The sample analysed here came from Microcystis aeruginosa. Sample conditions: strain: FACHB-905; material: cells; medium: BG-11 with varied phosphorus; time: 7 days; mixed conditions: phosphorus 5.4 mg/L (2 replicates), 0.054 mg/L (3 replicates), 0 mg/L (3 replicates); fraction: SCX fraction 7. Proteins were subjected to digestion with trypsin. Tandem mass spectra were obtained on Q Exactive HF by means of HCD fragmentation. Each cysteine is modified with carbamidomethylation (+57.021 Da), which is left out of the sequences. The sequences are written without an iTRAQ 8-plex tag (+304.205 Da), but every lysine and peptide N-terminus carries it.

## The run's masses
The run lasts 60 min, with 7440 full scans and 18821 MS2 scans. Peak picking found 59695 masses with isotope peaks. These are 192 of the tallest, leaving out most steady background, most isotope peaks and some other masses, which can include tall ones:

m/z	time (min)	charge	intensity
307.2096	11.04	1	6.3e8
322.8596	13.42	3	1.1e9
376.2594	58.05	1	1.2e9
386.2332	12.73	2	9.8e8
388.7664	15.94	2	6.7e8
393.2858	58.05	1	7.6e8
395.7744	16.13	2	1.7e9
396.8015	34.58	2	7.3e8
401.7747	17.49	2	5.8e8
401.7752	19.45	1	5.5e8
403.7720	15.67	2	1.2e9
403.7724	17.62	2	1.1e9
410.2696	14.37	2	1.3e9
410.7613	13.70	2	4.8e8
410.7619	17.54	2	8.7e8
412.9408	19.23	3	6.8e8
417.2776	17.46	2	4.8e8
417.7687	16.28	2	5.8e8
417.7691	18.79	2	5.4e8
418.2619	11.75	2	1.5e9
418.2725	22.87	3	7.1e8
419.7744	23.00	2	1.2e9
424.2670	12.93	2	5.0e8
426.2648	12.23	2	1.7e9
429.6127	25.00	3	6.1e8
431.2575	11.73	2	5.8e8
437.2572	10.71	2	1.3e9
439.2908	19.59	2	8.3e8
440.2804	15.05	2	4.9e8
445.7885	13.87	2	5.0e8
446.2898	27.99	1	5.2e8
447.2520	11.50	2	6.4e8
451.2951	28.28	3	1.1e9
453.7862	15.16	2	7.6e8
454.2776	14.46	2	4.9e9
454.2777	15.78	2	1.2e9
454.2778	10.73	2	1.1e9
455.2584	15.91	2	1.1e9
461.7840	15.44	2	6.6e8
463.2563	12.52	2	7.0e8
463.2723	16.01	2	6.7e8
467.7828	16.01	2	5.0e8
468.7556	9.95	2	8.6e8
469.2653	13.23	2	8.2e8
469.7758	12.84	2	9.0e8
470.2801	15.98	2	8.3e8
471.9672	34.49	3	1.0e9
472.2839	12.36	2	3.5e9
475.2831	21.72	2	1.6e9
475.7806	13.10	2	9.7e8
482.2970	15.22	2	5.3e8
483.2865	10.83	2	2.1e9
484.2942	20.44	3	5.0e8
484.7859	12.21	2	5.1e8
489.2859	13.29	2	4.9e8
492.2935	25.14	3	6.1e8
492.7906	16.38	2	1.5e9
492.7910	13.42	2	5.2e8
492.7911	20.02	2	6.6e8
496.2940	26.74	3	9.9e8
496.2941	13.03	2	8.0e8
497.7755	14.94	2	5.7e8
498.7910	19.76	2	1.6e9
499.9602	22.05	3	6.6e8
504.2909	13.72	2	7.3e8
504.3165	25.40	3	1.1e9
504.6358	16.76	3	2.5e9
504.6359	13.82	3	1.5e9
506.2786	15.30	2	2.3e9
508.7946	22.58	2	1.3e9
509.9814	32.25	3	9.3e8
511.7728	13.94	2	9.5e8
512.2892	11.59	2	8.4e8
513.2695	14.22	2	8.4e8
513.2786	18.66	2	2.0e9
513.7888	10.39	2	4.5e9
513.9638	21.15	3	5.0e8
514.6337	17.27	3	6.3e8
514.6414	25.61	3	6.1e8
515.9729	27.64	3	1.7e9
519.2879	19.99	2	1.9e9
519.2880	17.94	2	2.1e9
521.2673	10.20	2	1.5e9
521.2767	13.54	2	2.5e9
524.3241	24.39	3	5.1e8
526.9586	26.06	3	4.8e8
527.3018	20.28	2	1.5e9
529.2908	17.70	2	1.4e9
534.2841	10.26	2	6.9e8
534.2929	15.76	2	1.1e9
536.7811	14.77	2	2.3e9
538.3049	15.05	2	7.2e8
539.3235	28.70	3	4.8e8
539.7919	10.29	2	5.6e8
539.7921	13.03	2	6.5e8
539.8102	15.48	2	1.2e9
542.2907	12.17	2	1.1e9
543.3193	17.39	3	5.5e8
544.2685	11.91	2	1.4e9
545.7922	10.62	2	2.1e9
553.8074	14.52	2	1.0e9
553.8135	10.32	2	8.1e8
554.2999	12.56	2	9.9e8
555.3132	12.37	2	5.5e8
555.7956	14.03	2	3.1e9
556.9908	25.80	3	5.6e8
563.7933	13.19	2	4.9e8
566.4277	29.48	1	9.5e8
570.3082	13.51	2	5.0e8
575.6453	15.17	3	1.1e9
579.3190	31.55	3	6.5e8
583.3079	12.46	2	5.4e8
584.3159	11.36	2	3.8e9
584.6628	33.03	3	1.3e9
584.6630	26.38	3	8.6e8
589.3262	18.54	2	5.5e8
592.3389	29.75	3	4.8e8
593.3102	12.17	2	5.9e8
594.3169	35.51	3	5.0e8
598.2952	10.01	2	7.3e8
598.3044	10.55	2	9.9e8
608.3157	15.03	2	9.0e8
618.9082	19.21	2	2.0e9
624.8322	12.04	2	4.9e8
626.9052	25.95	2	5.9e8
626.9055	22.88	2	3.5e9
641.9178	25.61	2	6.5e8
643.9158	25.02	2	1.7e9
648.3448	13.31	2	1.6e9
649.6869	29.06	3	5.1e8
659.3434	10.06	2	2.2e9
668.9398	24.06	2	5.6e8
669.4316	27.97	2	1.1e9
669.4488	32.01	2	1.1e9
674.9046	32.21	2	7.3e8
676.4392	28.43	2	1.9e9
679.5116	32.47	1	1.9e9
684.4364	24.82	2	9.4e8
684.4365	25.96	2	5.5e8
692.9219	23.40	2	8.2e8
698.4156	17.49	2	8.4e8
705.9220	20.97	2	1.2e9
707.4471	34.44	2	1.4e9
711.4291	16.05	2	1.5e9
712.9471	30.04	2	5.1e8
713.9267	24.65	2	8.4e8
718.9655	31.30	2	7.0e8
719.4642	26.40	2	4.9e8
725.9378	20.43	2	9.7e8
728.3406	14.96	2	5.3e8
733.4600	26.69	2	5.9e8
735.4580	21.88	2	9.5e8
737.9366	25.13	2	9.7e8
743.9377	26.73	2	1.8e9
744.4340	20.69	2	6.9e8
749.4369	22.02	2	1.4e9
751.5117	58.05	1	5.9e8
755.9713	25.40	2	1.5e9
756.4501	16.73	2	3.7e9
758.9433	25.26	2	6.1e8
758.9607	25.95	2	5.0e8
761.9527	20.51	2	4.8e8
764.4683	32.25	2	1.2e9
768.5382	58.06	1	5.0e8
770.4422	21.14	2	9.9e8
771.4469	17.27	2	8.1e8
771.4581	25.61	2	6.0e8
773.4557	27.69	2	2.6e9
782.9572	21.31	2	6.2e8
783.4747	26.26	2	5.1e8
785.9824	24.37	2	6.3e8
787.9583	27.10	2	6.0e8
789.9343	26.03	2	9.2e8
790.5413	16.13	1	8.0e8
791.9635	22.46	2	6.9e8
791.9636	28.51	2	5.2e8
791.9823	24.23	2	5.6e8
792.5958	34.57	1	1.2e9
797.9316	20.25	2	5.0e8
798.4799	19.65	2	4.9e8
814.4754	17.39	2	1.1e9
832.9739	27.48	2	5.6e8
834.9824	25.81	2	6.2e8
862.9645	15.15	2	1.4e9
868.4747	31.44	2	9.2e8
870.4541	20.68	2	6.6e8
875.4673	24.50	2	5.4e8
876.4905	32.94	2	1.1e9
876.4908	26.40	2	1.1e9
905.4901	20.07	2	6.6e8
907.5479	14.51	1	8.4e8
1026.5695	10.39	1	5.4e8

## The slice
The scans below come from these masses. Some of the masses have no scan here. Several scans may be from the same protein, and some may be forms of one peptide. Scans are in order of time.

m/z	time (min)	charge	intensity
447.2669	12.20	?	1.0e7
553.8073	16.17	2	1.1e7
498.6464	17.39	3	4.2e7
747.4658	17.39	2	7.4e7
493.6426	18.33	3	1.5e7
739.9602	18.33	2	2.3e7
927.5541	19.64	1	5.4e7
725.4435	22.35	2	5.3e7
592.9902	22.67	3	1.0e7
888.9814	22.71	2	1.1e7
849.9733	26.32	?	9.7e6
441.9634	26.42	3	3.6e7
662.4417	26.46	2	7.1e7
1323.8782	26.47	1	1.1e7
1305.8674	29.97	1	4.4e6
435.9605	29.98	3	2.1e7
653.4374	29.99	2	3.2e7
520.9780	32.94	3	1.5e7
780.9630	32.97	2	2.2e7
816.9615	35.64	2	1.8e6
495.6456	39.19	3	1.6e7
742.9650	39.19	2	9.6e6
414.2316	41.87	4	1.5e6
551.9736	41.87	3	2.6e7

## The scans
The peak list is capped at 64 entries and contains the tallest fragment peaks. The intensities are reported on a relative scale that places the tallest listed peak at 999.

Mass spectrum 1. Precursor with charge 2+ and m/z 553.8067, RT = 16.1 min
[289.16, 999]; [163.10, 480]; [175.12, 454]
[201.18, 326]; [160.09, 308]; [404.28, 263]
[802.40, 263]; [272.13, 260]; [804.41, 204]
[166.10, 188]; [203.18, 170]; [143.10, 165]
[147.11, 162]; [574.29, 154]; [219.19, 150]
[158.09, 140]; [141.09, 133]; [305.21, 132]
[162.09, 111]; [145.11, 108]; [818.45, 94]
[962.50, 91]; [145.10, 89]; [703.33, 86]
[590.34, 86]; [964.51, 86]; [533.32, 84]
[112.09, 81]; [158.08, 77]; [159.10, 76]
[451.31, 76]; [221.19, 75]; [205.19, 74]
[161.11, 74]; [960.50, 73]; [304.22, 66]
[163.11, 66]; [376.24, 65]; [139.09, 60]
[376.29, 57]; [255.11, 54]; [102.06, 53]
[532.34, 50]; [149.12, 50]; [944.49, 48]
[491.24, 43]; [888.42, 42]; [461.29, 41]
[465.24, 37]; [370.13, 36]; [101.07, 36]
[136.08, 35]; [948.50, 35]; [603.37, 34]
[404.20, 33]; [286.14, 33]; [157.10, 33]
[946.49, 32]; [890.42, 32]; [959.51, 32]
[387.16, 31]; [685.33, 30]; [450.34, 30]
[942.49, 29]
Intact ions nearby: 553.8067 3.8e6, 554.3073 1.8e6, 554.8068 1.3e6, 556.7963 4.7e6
Suggested sequence: VEGIDNR
Estimated probability: 99%
Protein: Uncharacterized protein (MAE_39810, B0JQT4)
Labelled peaks:
mz,ion
102.06,imm(E)
112.09,imm(R-NH3)
158.09,y1-NH3
175.12,y1
272.13,y2-NH3
286.14,internal GID
289.16,y2
376.29,a1
387.16,y3-NH3
404.20,y3
404.28,b1
533.32,b2
574.29,y5
590.34,b3
685.33,y6-H2O
703.33,y6
818.45,b5

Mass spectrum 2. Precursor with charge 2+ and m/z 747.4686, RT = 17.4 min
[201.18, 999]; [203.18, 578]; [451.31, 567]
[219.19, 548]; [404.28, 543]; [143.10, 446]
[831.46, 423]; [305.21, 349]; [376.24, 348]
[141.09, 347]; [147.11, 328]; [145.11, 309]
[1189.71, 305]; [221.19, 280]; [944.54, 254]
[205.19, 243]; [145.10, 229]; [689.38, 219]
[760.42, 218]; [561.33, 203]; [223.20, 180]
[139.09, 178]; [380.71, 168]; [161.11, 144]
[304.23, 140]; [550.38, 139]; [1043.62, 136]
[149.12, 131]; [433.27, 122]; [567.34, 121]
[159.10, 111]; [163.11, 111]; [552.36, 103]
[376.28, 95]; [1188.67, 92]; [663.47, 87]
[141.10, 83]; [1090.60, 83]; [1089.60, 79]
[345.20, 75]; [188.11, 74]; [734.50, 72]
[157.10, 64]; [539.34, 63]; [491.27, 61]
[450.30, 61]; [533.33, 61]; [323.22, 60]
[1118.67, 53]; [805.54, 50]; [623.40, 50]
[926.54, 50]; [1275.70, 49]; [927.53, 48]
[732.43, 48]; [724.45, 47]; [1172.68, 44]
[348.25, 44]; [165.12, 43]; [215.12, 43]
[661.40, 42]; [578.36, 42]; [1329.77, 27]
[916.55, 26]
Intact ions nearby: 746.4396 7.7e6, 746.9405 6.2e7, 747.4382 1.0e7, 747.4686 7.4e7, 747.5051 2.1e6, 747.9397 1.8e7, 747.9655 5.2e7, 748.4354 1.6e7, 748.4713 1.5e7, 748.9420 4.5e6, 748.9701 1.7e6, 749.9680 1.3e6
Suggested sequence: AGQQAALVK
Estimated probability: 90%
Protein: Large ribosomal subunit assembly factor BipA (bipA, B0JH29)
Labelled peaks:
mz,ion
305.21,cleaved tag
348.25,a1
376.24,b1
433.27,b2
451.31,y1
533.33,a3
550.38,y2
561.33,b3
663.47,y3
689.38,b4
732.43,a5
734.50,y4
760.42,b5
805.54,y5
831.46,b6
916.55,a7
926.54,b7-H2O
927.53,b7-NH3
944.54,b7
1043.62,b8
1118.67,y8

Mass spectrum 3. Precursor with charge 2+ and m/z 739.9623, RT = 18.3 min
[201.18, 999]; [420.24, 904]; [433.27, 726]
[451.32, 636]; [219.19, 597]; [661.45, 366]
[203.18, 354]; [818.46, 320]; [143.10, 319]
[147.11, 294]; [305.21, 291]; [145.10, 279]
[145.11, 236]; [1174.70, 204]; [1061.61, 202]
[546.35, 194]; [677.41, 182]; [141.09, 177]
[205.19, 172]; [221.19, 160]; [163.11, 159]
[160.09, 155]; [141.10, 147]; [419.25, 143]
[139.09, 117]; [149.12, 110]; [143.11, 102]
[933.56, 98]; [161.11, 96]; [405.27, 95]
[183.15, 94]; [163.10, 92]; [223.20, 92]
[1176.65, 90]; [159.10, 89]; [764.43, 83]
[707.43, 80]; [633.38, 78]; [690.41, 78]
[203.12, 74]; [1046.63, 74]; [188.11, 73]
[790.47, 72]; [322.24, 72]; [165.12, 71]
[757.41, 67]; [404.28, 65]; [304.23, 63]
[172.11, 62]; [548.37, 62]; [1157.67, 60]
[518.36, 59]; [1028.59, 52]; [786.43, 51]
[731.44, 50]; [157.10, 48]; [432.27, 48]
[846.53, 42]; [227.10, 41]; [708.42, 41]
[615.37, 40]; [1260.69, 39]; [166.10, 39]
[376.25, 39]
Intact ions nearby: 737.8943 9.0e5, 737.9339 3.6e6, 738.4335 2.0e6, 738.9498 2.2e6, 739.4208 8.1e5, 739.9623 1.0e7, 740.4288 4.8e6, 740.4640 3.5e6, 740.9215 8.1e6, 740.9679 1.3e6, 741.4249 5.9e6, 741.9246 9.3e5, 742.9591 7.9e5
Suggested sequence: QISGQPIK
Estimated probability: 99%
Protein: Signal recognition particle protein (ffh, B0JYF2)
Labelled peaks:
mz,ion
305.21,cleaved tag
405.27,a1
433.27,b1
451.32,y1
518.36,a2
546.35,b2
615.37,b3-H2O
633.38,b3
661.45,y3
690.41,b4
731.44,parent-NH3^2
790.47,a5
818.46,b5
846.53,y5
933.56,y6

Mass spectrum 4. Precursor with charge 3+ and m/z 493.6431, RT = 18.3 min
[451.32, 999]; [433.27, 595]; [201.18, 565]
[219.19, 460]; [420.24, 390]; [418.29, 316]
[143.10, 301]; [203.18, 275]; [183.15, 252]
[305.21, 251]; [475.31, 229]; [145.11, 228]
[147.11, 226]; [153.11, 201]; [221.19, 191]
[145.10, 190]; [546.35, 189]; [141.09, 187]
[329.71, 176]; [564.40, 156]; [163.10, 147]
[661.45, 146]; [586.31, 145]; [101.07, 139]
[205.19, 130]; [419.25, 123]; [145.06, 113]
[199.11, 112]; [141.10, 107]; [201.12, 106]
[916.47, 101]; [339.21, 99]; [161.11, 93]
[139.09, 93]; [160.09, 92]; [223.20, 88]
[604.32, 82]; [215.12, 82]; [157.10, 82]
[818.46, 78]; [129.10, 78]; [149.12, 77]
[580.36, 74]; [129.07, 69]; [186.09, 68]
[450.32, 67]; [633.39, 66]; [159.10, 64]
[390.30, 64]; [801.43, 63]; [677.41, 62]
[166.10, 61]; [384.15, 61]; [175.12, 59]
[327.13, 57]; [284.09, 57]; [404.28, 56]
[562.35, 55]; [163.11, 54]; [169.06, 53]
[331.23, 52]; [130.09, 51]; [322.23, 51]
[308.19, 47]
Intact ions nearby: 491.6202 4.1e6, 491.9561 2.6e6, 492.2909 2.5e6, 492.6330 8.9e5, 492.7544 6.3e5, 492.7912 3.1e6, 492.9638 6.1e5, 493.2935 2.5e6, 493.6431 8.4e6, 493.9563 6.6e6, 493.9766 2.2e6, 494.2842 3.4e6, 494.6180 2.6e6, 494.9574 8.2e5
The same neutral mass as scan 3, in a different charge state and at about the same time. The peaks in common include that scan's b1, b2, b3, b5, y1 and y3.
Suggested sequence: QISGQPIK
Estimated probability: 99%
Protein: Signal recognition particle protein (ffh, B0JYF2)
Labelled peaks:
mz,ion
101.07,imm(Q)
305.21,cleaved tag
331.23,y3^2
433.27,b1
451.32,y1
546.35,b2
564.40,y2
633.39,b3
661.45,y3
801.43,b5-NH3
818.46,b5

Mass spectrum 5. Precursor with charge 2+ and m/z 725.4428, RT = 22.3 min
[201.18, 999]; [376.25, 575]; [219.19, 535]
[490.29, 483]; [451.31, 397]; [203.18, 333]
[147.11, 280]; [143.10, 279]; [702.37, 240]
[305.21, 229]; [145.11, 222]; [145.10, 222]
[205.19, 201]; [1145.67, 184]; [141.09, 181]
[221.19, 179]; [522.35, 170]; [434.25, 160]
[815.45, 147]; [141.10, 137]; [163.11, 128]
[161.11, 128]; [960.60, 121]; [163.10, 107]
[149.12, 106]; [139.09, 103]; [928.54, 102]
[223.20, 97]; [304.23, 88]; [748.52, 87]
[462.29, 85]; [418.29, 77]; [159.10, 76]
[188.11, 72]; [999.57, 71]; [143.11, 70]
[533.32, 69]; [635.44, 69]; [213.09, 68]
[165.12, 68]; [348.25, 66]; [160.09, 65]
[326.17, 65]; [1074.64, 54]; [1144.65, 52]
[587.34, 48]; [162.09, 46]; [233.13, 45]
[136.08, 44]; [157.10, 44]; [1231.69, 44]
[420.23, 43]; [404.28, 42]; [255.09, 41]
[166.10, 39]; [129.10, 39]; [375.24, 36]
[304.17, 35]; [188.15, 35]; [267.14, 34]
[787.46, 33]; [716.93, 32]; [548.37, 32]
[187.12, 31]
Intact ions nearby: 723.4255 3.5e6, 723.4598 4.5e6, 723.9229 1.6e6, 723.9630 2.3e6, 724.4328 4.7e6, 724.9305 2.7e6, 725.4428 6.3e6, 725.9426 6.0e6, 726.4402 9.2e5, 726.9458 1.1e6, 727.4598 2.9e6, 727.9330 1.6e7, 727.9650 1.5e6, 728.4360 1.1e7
Suggested sequence: ANPDLLAK
Estimated probability: 99%
Protein: Signal recognition particle protein (ffh, B0JYF2)
Labelled peaks:
mz,ion
305.21,cleaved tag
326.17,internal PDL
348.25,a1
376.25,b1
451.31,y1
462.29,a2
490.29,b2
522.35,y2
587.34,b3
635.44,y3
702.37,b4
716.93,parent-NH3^2
748.52,y4
787.46,a5
815.45,b5
928.54,b6
960.60,y6
999.57,b7
1074.64,y7

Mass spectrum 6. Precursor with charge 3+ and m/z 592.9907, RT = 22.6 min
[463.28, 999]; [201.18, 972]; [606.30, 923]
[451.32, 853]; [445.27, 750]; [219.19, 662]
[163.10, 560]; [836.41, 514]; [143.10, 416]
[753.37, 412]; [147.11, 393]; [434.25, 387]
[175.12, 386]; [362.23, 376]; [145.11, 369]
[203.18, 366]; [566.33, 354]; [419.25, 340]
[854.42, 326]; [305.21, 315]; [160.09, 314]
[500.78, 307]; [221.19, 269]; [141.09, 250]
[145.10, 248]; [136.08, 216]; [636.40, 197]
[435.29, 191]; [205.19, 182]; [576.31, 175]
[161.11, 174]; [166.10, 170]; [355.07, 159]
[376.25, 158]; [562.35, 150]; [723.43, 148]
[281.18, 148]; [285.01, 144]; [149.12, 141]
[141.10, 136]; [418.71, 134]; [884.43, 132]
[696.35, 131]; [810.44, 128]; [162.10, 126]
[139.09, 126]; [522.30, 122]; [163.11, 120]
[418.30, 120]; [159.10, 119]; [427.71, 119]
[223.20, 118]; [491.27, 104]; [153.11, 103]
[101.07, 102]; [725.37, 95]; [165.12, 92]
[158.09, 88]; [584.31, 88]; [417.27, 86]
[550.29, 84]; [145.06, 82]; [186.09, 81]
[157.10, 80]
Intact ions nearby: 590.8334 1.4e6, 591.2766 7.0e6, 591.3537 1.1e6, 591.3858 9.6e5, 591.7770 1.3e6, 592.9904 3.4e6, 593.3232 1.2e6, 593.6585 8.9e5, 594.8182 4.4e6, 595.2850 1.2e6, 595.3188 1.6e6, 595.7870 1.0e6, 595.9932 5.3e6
Suggested sequence: EGDFTLSSGQK
Estimated probability: 99%
Protein: Orotate phosphoribosyltransferase (pyrE, B0JHQ6)
Labelled peaks:
mz,ion
101.07,imm(Q)
305.21,cleaved tag
434.25,b1
451.32,y1
463.28,a2
491.27,b2
562.35,y2-NH3
606.30,b3
636.40,y3
723.43,y4
725.37,a4
753.37,b4
836.41,b5-H2O
854.42,b5

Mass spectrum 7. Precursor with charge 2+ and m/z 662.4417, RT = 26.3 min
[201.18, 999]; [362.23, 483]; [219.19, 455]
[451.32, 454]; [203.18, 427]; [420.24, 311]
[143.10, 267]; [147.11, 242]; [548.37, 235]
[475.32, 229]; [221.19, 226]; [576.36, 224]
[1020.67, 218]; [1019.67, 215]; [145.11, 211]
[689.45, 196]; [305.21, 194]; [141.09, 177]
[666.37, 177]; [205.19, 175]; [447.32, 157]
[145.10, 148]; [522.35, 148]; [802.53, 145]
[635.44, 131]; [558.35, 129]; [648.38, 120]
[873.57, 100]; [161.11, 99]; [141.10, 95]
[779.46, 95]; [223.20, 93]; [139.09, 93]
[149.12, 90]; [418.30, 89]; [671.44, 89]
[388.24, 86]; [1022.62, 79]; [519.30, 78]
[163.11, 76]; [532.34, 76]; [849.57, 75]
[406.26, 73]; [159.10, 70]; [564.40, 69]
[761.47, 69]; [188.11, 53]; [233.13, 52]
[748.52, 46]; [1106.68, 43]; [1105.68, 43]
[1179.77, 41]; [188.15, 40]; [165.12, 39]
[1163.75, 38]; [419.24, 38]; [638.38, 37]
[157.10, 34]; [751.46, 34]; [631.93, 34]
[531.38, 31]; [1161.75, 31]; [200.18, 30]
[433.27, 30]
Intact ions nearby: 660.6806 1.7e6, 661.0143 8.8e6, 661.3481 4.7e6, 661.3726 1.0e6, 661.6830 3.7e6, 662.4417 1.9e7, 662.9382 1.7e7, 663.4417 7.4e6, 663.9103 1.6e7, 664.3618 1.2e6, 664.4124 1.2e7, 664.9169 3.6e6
Suggested sequence: GITILAK
Estimated probability: 99%
Protein: Large ribosomal subunit assembly factor BipA (bipA, B0JH29)
Labelled peaks:
mz,ion
305.21,cleaved tag
362.23,b1
447.32,a2
451.32,y1
475.32,b2
522.35,y2
548.37,a3
558.35,b3-H2O
576.36,b3
635.44,y3
671.44,b4-H2O
689.45,b4
748.52,y4
802.53,b5
849.57,y5
873.57,b6

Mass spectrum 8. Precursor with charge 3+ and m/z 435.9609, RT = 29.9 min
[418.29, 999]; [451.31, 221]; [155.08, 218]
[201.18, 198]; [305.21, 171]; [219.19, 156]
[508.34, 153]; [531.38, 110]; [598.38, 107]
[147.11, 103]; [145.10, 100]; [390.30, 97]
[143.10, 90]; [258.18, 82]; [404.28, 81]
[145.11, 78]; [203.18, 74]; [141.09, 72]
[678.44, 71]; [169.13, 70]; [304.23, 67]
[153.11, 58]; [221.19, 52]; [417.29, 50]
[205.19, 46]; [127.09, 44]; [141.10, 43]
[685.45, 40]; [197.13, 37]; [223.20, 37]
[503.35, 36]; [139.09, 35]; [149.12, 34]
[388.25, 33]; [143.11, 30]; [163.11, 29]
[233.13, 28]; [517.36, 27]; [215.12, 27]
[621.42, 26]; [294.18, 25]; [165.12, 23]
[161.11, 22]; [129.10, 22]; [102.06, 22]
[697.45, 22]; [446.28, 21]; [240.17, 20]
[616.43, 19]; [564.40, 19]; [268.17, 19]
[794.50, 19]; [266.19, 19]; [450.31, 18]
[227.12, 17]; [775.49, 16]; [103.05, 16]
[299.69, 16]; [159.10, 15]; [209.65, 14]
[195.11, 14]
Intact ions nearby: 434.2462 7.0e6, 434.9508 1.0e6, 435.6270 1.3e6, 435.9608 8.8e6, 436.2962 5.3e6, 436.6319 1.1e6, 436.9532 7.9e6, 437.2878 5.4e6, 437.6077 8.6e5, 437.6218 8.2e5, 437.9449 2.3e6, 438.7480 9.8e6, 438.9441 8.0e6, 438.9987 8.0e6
Suggested sequence: LIPGLGK
Estimated probability: 95%
Protein: Signal recognition particle protein (ffh, B0JYF2)
Labelled peaks:
mz,ion
268.17,internal IPG
305.21,cleaved tag
388.25,y5^2
390.30,a1
418.29,b1
451.31,y1
508.34,y2
531.38,b2
621.42,y3
678.44,y4
685.45,b4
775.49,y5

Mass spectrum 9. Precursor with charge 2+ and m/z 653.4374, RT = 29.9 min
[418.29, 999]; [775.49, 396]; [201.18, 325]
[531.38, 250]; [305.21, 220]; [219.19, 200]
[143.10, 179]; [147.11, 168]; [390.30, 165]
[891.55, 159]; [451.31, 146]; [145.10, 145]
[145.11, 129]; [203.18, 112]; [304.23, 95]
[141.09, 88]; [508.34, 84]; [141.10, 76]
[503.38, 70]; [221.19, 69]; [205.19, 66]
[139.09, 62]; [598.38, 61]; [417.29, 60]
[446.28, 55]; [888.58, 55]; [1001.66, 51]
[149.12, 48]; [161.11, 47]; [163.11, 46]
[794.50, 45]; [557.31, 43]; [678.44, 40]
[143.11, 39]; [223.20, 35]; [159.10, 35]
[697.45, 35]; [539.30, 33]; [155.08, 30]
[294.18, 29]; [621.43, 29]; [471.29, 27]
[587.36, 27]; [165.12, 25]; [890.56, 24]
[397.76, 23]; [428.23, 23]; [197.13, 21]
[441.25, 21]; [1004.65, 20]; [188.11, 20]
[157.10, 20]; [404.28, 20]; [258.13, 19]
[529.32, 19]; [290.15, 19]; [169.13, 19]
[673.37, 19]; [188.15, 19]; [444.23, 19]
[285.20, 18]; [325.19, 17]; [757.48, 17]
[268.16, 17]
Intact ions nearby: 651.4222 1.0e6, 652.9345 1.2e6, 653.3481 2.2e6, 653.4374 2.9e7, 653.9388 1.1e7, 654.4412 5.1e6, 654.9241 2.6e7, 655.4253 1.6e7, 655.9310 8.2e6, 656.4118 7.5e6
The same neutral mass as scan 8, at another charge and at about the same time. The peaks in common include that scan's b1, b2, y1, y2, y3, y4 and y5.
Suggested sequence: LIPGLGK
Estimated probability: 90%
Protein: Signal recognition particle protein (ffh, B0JYF2)
Labelled peaks:
mz,ion
155.08,internal PG
268.16,internal IPG
305.21,cleaved tag
325.19,internal PGLG
390.30,a1
418.29,b1
451.31,y1
503.38,a2
508.34,y2
531.38,b2
621.43,y3
678.44,y4
775.49,y5
888.58,y6

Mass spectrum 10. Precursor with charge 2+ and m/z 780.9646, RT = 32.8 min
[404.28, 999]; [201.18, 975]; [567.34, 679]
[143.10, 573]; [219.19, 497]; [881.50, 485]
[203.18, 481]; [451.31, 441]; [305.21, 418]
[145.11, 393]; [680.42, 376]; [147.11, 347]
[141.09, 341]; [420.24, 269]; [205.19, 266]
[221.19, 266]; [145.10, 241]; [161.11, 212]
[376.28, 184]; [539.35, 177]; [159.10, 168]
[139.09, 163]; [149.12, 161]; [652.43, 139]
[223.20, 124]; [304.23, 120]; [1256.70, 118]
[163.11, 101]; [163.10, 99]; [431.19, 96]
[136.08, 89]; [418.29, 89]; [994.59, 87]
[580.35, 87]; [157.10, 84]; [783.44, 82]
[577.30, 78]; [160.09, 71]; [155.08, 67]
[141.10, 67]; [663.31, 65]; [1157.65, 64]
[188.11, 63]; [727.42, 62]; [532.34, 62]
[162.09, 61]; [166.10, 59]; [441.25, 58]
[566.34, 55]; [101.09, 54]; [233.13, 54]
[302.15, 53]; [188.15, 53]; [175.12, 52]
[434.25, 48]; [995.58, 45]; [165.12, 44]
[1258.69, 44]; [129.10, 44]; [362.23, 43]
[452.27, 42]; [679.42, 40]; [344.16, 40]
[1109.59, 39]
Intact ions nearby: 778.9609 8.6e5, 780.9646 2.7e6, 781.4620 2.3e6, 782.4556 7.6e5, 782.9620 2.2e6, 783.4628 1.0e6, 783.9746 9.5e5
Suggested sequence: VYLPGFEK
Estimated probability: 98%
Protein: Anion-transporting ATPase (MAE_22010, B0JG18)
Labelled peaks:
mz,ion
136.08,imm(Y)
302.15,internal PGF
305.21,cleaved tag
376.28,a1
404.28,b1
431.19,internal PGFE
441.25,y5^2
451.31,y1
539.35,a2
567.34,b2
580.35,y2
652.43,a3
680.42,b3
727.42,y3
881.50,y5
994.59,y6
1157.65,y7

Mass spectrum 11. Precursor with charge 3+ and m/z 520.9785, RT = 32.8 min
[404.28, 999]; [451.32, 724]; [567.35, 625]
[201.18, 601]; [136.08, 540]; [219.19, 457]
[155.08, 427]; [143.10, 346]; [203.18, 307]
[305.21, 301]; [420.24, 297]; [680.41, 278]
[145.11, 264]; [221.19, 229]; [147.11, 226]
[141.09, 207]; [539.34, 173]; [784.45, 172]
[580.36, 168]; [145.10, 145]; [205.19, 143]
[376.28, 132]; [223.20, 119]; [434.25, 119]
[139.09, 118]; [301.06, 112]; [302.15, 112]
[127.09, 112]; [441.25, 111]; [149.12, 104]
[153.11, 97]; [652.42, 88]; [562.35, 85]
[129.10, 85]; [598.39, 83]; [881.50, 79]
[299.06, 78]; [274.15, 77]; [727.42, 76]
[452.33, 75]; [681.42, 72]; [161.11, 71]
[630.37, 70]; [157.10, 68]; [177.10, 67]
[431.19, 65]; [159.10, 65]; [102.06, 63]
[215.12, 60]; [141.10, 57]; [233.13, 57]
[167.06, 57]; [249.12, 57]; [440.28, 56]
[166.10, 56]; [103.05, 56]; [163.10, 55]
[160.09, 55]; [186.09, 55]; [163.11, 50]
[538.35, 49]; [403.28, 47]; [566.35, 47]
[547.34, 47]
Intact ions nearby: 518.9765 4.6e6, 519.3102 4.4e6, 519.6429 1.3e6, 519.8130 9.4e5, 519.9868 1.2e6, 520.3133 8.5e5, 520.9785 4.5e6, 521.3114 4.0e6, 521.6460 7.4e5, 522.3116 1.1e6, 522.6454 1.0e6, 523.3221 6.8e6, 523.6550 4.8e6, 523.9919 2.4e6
The same neutral mass as scan 10, at another charge and at about the same time. The peaks in common include scan 10's b1, b2, y1, y2, y3, y5 and y5^2.
Suggested sequence: VYLPGFEK
Estimated probability: 99%
Protein: Anion-transporting ATPase (MAE_22010, B0JG18)
Labelled peaks:
mz,ion
102.06,imm(E)
136.08,imm(Y)
302.15,internal PGF
305.21,cleaved tag
376.28,a1
404.28,b1
441.25,y5^2
451.32,y1
539.34,a2
562.35,y2-H2O
567.35,b2
580.36,y2
652.42,a3
727.42,y3
784.45,y4
881.50,y5

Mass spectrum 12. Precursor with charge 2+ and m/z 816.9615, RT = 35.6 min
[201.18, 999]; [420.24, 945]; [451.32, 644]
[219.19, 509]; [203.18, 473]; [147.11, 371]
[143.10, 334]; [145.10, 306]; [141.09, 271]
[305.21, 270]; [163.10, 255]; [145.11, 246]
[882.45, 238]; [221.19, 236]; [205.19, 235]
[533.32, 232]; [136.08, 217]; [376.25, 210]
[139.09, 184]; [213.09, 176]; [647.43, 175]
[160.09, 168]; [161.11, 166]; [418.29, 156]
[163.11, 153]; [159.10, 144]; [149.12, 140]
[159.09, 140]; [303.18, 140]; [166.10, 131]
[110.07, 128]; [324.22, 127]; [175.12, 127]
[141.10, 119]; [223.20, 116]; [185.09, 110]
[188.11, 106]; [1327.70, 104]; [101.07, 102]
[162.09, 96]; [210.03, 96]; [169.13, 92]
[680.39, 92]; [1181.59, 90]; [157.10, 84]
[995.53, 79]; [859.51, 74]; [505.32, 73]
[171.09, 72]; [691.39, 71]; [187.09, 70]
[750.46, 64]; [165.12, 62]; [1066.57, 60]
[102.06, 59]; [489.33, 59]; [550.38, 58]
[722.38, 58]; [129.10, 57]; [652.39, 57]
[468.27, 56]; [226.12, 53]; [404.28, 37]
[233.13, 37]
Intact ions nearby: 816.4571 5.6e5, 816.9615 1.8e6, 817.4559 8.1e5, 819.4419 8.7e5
Suggested sequence: DIFSDLADK picked at isotope +1
Estimated probability: 99%
Protein: Regulatory protein CII (MAE_18750, B0JWL7)
Labelled peaks:
mz,ion
305.21,cleaved tag
420.24,b1
451.32,y1
505.32,a2
533.32,b2
652.39,a3
680.39,b3
750.46,y4
882.45,b5
995.53,b6
1066.57,b7
1181.59,b8

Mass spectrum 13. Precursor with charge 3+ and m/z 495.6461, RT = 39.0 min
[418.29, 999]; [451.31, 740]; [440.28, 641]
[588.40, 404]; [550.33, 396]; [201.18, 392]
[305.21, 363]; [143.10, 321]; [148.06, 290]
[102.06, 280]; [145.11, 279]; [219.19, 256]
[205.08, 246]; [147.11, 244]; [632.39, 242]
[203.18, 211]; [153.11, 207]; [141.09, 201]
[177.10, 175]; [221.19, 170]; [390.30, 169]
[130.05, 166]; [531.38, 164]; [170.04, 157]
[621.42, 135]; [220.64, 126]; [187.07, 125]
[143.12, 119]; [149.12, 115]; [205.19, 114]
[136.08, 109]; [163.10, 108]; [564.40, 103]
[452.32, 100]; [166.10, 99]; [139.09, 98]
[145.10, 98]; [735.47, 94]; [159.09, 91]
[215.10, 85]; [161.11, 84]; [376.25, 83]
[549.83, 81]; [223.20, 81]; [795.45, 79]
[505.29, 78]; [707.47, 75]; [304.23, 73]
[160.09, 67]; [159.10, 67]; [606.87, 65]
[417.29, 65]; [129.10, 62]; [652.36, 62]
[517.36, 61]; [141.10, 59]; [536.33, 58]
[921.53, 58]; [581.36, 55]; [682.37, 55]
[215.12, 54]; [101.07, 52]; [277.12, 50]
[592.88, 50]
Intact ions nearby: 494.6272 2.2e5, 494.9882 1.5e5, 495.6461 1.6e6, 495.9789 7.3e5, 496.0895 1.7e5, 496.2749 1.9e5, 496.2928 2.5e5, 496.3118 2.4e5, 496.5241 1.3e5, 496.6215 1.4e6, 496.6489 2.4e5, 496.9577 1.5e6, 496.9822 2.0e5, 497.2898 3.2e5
Suggested sequence: LLGFEGLK
Estimated probability: 99%
Protein: Large ribosomal subunit assembly factor BipA (bipA, B0JH29)
Labelled peaks:
mz,ion
102.06,imm(E)
305.21,cleaved tag
390.30,a1
418.29,b1
451.31,y1
531.38,b2
564.40,y2
588.40,b3
621.42,y3
707.47,a4
735.47,b4
921.53,b6

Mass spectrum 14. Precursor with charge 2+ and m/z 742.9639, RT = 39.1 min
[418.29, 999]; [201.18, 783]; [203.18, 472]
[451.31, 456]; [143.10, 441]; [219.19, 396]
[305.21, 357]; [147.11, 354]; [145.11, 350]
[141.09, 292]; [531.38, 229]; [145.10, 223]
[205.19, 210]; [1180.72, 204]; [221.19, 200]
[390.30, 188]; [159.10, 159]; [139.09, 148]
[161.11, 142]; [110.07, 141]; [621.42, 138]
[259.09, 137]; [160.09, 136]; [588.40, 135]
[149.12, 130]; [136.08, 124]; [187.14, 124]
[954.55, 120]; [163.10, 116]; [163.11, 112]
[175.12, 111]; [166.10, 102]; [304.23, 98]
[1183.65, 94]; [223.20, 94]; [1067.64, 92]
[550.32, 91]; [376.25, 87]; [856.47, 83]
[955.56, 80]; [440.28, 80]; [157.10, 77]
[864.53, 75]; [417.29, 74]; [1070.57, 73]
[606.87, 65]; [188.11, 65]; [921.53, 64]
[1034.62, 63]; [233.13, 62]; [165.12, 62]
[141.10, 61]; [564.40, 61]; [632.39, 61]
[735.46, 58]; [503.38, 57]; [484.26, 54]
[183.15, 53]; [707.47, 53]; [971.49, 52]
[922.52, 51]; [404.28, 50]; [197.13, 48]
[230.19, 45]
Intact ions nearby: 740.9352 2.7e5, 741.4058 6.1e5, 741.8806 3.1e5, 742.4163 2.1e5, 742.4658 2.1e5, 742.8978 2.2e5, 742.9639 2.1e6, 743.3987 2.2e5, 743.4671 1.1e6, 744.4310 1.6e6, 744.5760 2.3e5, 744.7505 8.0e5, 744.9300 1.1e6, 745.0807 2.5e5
Same neutral mass as scan 13, in a different charge state and at about the same time. Recurring here: scan 13's b1, b2, b3, b4, b6, y1, y2 and y3.
Suggested sequence: LLGFEGLK
Estimated probability: 99%
Protein: Large ribosomal subunit assembly factor BipA (bipA, B0JH29)
Labelled peaks:
mz,ion
305.21,cleaved tag
390.30,a1
418.29,b1
451.31,y1
503.38,a2
531.38,b2
564.40,y2
588.40,b3
621.42,y3
707.47,a4
735.46,b4
921.53,b6
954.55,y6
1034.62,b7
1067.64,y7

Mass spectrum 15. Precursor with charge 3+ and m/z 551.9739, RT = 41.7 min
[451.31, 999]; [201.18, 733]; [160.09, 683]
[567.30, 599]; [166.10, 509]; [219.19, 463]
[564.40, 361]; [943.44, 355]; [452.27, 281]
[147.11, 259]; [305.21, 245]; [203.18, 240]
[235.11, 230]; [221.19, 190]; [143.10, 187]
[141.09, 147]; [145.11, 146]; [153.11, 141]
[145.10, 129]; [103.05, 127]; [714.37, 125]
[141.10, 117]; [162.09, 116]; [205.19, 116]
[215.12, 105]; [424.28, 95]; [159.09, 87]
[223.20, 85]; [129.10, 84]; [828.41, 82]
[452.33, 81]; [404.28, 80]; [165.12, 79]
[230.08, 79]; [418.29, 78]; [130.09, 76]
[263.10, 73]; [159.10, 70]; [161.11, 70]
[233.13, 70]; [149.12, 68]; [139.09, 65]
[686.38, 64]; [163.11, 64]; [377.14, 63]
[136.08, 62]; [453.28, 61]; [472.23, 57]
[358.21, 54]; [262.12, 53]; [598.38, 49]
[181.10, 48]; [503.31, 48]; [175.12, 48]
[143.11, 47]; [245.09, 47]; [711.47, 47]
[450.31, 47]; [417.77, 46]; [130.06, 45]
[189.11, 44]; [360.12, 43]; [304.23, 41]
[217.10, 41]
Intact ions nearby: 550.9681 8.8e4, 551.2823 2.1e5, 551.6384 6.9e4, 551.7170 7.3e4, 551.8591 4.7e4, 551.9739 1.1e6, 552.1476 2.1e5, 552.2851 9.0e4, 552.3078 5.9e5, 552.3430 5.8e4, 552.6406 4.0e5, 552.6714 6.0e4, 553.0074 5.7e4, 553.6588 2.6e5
Suggested sequence: FDFNDFLK
Estimated probability: 99%
Protein: Signal recognition particle protein (ffh, B0JYF2)
Labelled peaks:
mz,ion
305.21,cleaved tag
377.14,internal DFN
424.28,a1
451.31,y1
564.40,y2
567.30,b2
686.38,a3
711.47,y3
714.37,b3
828.41,b4
943.44,b5

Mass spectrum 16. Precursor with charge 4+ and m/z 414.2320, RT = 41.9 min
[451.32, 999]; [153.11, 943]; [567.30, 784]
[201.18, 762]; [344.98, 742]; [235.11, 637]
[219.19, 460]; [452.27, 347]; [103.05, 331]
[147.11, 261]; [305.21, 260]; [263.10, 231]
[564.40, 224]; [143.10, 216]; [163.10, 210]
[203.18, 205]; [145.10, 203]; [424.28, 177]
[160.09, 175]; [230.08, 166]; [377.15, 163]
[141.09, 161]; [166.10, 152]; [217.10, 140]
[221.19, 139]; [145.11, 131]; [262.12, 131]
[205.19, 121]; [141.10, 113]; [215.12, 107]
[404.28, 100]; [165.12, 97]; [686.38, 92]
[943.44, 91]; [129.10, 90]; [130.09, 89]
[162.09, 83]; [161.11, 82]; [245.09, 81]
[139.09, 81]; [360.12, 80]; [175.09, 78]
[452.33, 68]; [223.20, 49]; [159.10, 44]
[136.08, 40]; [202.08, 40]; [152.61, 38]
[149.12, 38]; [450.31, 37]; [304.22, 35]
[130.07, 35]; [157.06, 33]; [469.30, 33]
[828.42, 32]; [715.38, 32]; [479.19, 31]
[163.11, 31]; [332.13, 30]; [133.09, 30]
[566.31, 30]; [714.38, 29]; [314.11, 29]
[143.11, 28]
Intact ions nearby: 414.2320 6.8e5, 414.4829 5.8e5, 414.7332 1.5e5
The same neutral mass as scan 15, in a different charge state and at about the same time. Recurring here: scan 15's b2, b3, b4, b5, y1 and y2.
Suggested sequence: FDFNDFLK
Estimated probability: 99%
Protein: Signal recognition particle protein (ffh, B0JYF2)
Labelled peaks:
mz,ion
305.21,cleaved tag
377.15,internal DFN
424.28,a1
451.32,y1
564.40,y2
567.30,b2
686.38,a3
714.38,b3
828.42,b4
943.44,b5

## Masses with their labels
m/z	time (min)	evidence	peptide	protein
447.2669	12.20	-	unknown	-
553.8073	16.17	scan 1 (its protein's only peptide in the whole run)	VEGIDNR	Uncharacterized protein (B0JQT4) (rests on one peptide)
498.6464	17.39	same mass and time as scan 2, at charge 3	AGQQAALVK	bipA
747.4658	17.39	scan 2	AGQQAALVK	bipA
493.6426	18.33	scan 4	QISGQPIK	ffh
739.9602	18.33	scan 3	QISGQPIK	ffh
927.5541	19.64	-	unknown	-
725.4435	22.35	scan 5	ANPDLLAK	ffh
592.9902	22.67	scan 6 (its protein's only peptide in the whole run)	EGDFTLSSGQK	pyrE (rests on one peptide)
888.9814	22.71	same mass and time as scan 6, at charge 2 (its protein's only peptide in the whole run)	EGDFTLSSGQK	pyrE (rests on one peptide)
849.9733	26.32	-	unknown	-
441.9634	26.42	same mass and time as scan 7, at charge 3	GITILAK	bipA
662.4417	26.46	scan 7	GITILAK	bipA
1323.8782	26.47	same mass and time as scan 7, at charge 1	GITILAK	bipA
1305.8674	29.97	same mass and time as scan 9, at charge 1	LIPGLGK	ffh
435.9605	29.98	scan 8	LIPGLGK	ffh
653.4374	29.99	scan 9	LIPGLGK	ffh
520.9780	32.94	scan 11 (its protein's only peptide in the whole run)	VYLPGFEK	Anion-transporting ATPase (B0JG18) (rests on one peptide)
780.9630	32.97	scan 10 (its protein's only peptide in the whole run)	VYLPGFEK	Anion-transporting ATPase (B0JG18) (rests on one peptide)
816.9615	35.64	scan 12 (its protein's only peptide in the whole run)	DIFSDLADK picked at isotope +1	Regulatory protein CII (B0JWL7) (rests on one peptide)
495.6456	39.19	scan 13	LLGFEGLK	bipA
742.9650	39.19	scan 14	LLGFEGLK	bipA
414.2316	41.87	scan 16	FDFNDFLK	ffh
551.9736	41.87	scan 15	FDFNDFLK	ffh

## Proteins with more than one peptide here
- Scans 2, 7, 13 and 14: 3 peptides of Large ribosomal subunit assembly factor BipA (bipA, B0JH29). These scans cover residues 53-59, 233-241 and 254-261 of its 597 residues.
- Scans 3, 4, 5, 8, 9, 15 and 16: 4 peptides of Signal recognition particle protein (ffh, B0JYF2). These scans cover residues 263-270, 327-334, 351-357 and 386-393 of its 478 residues.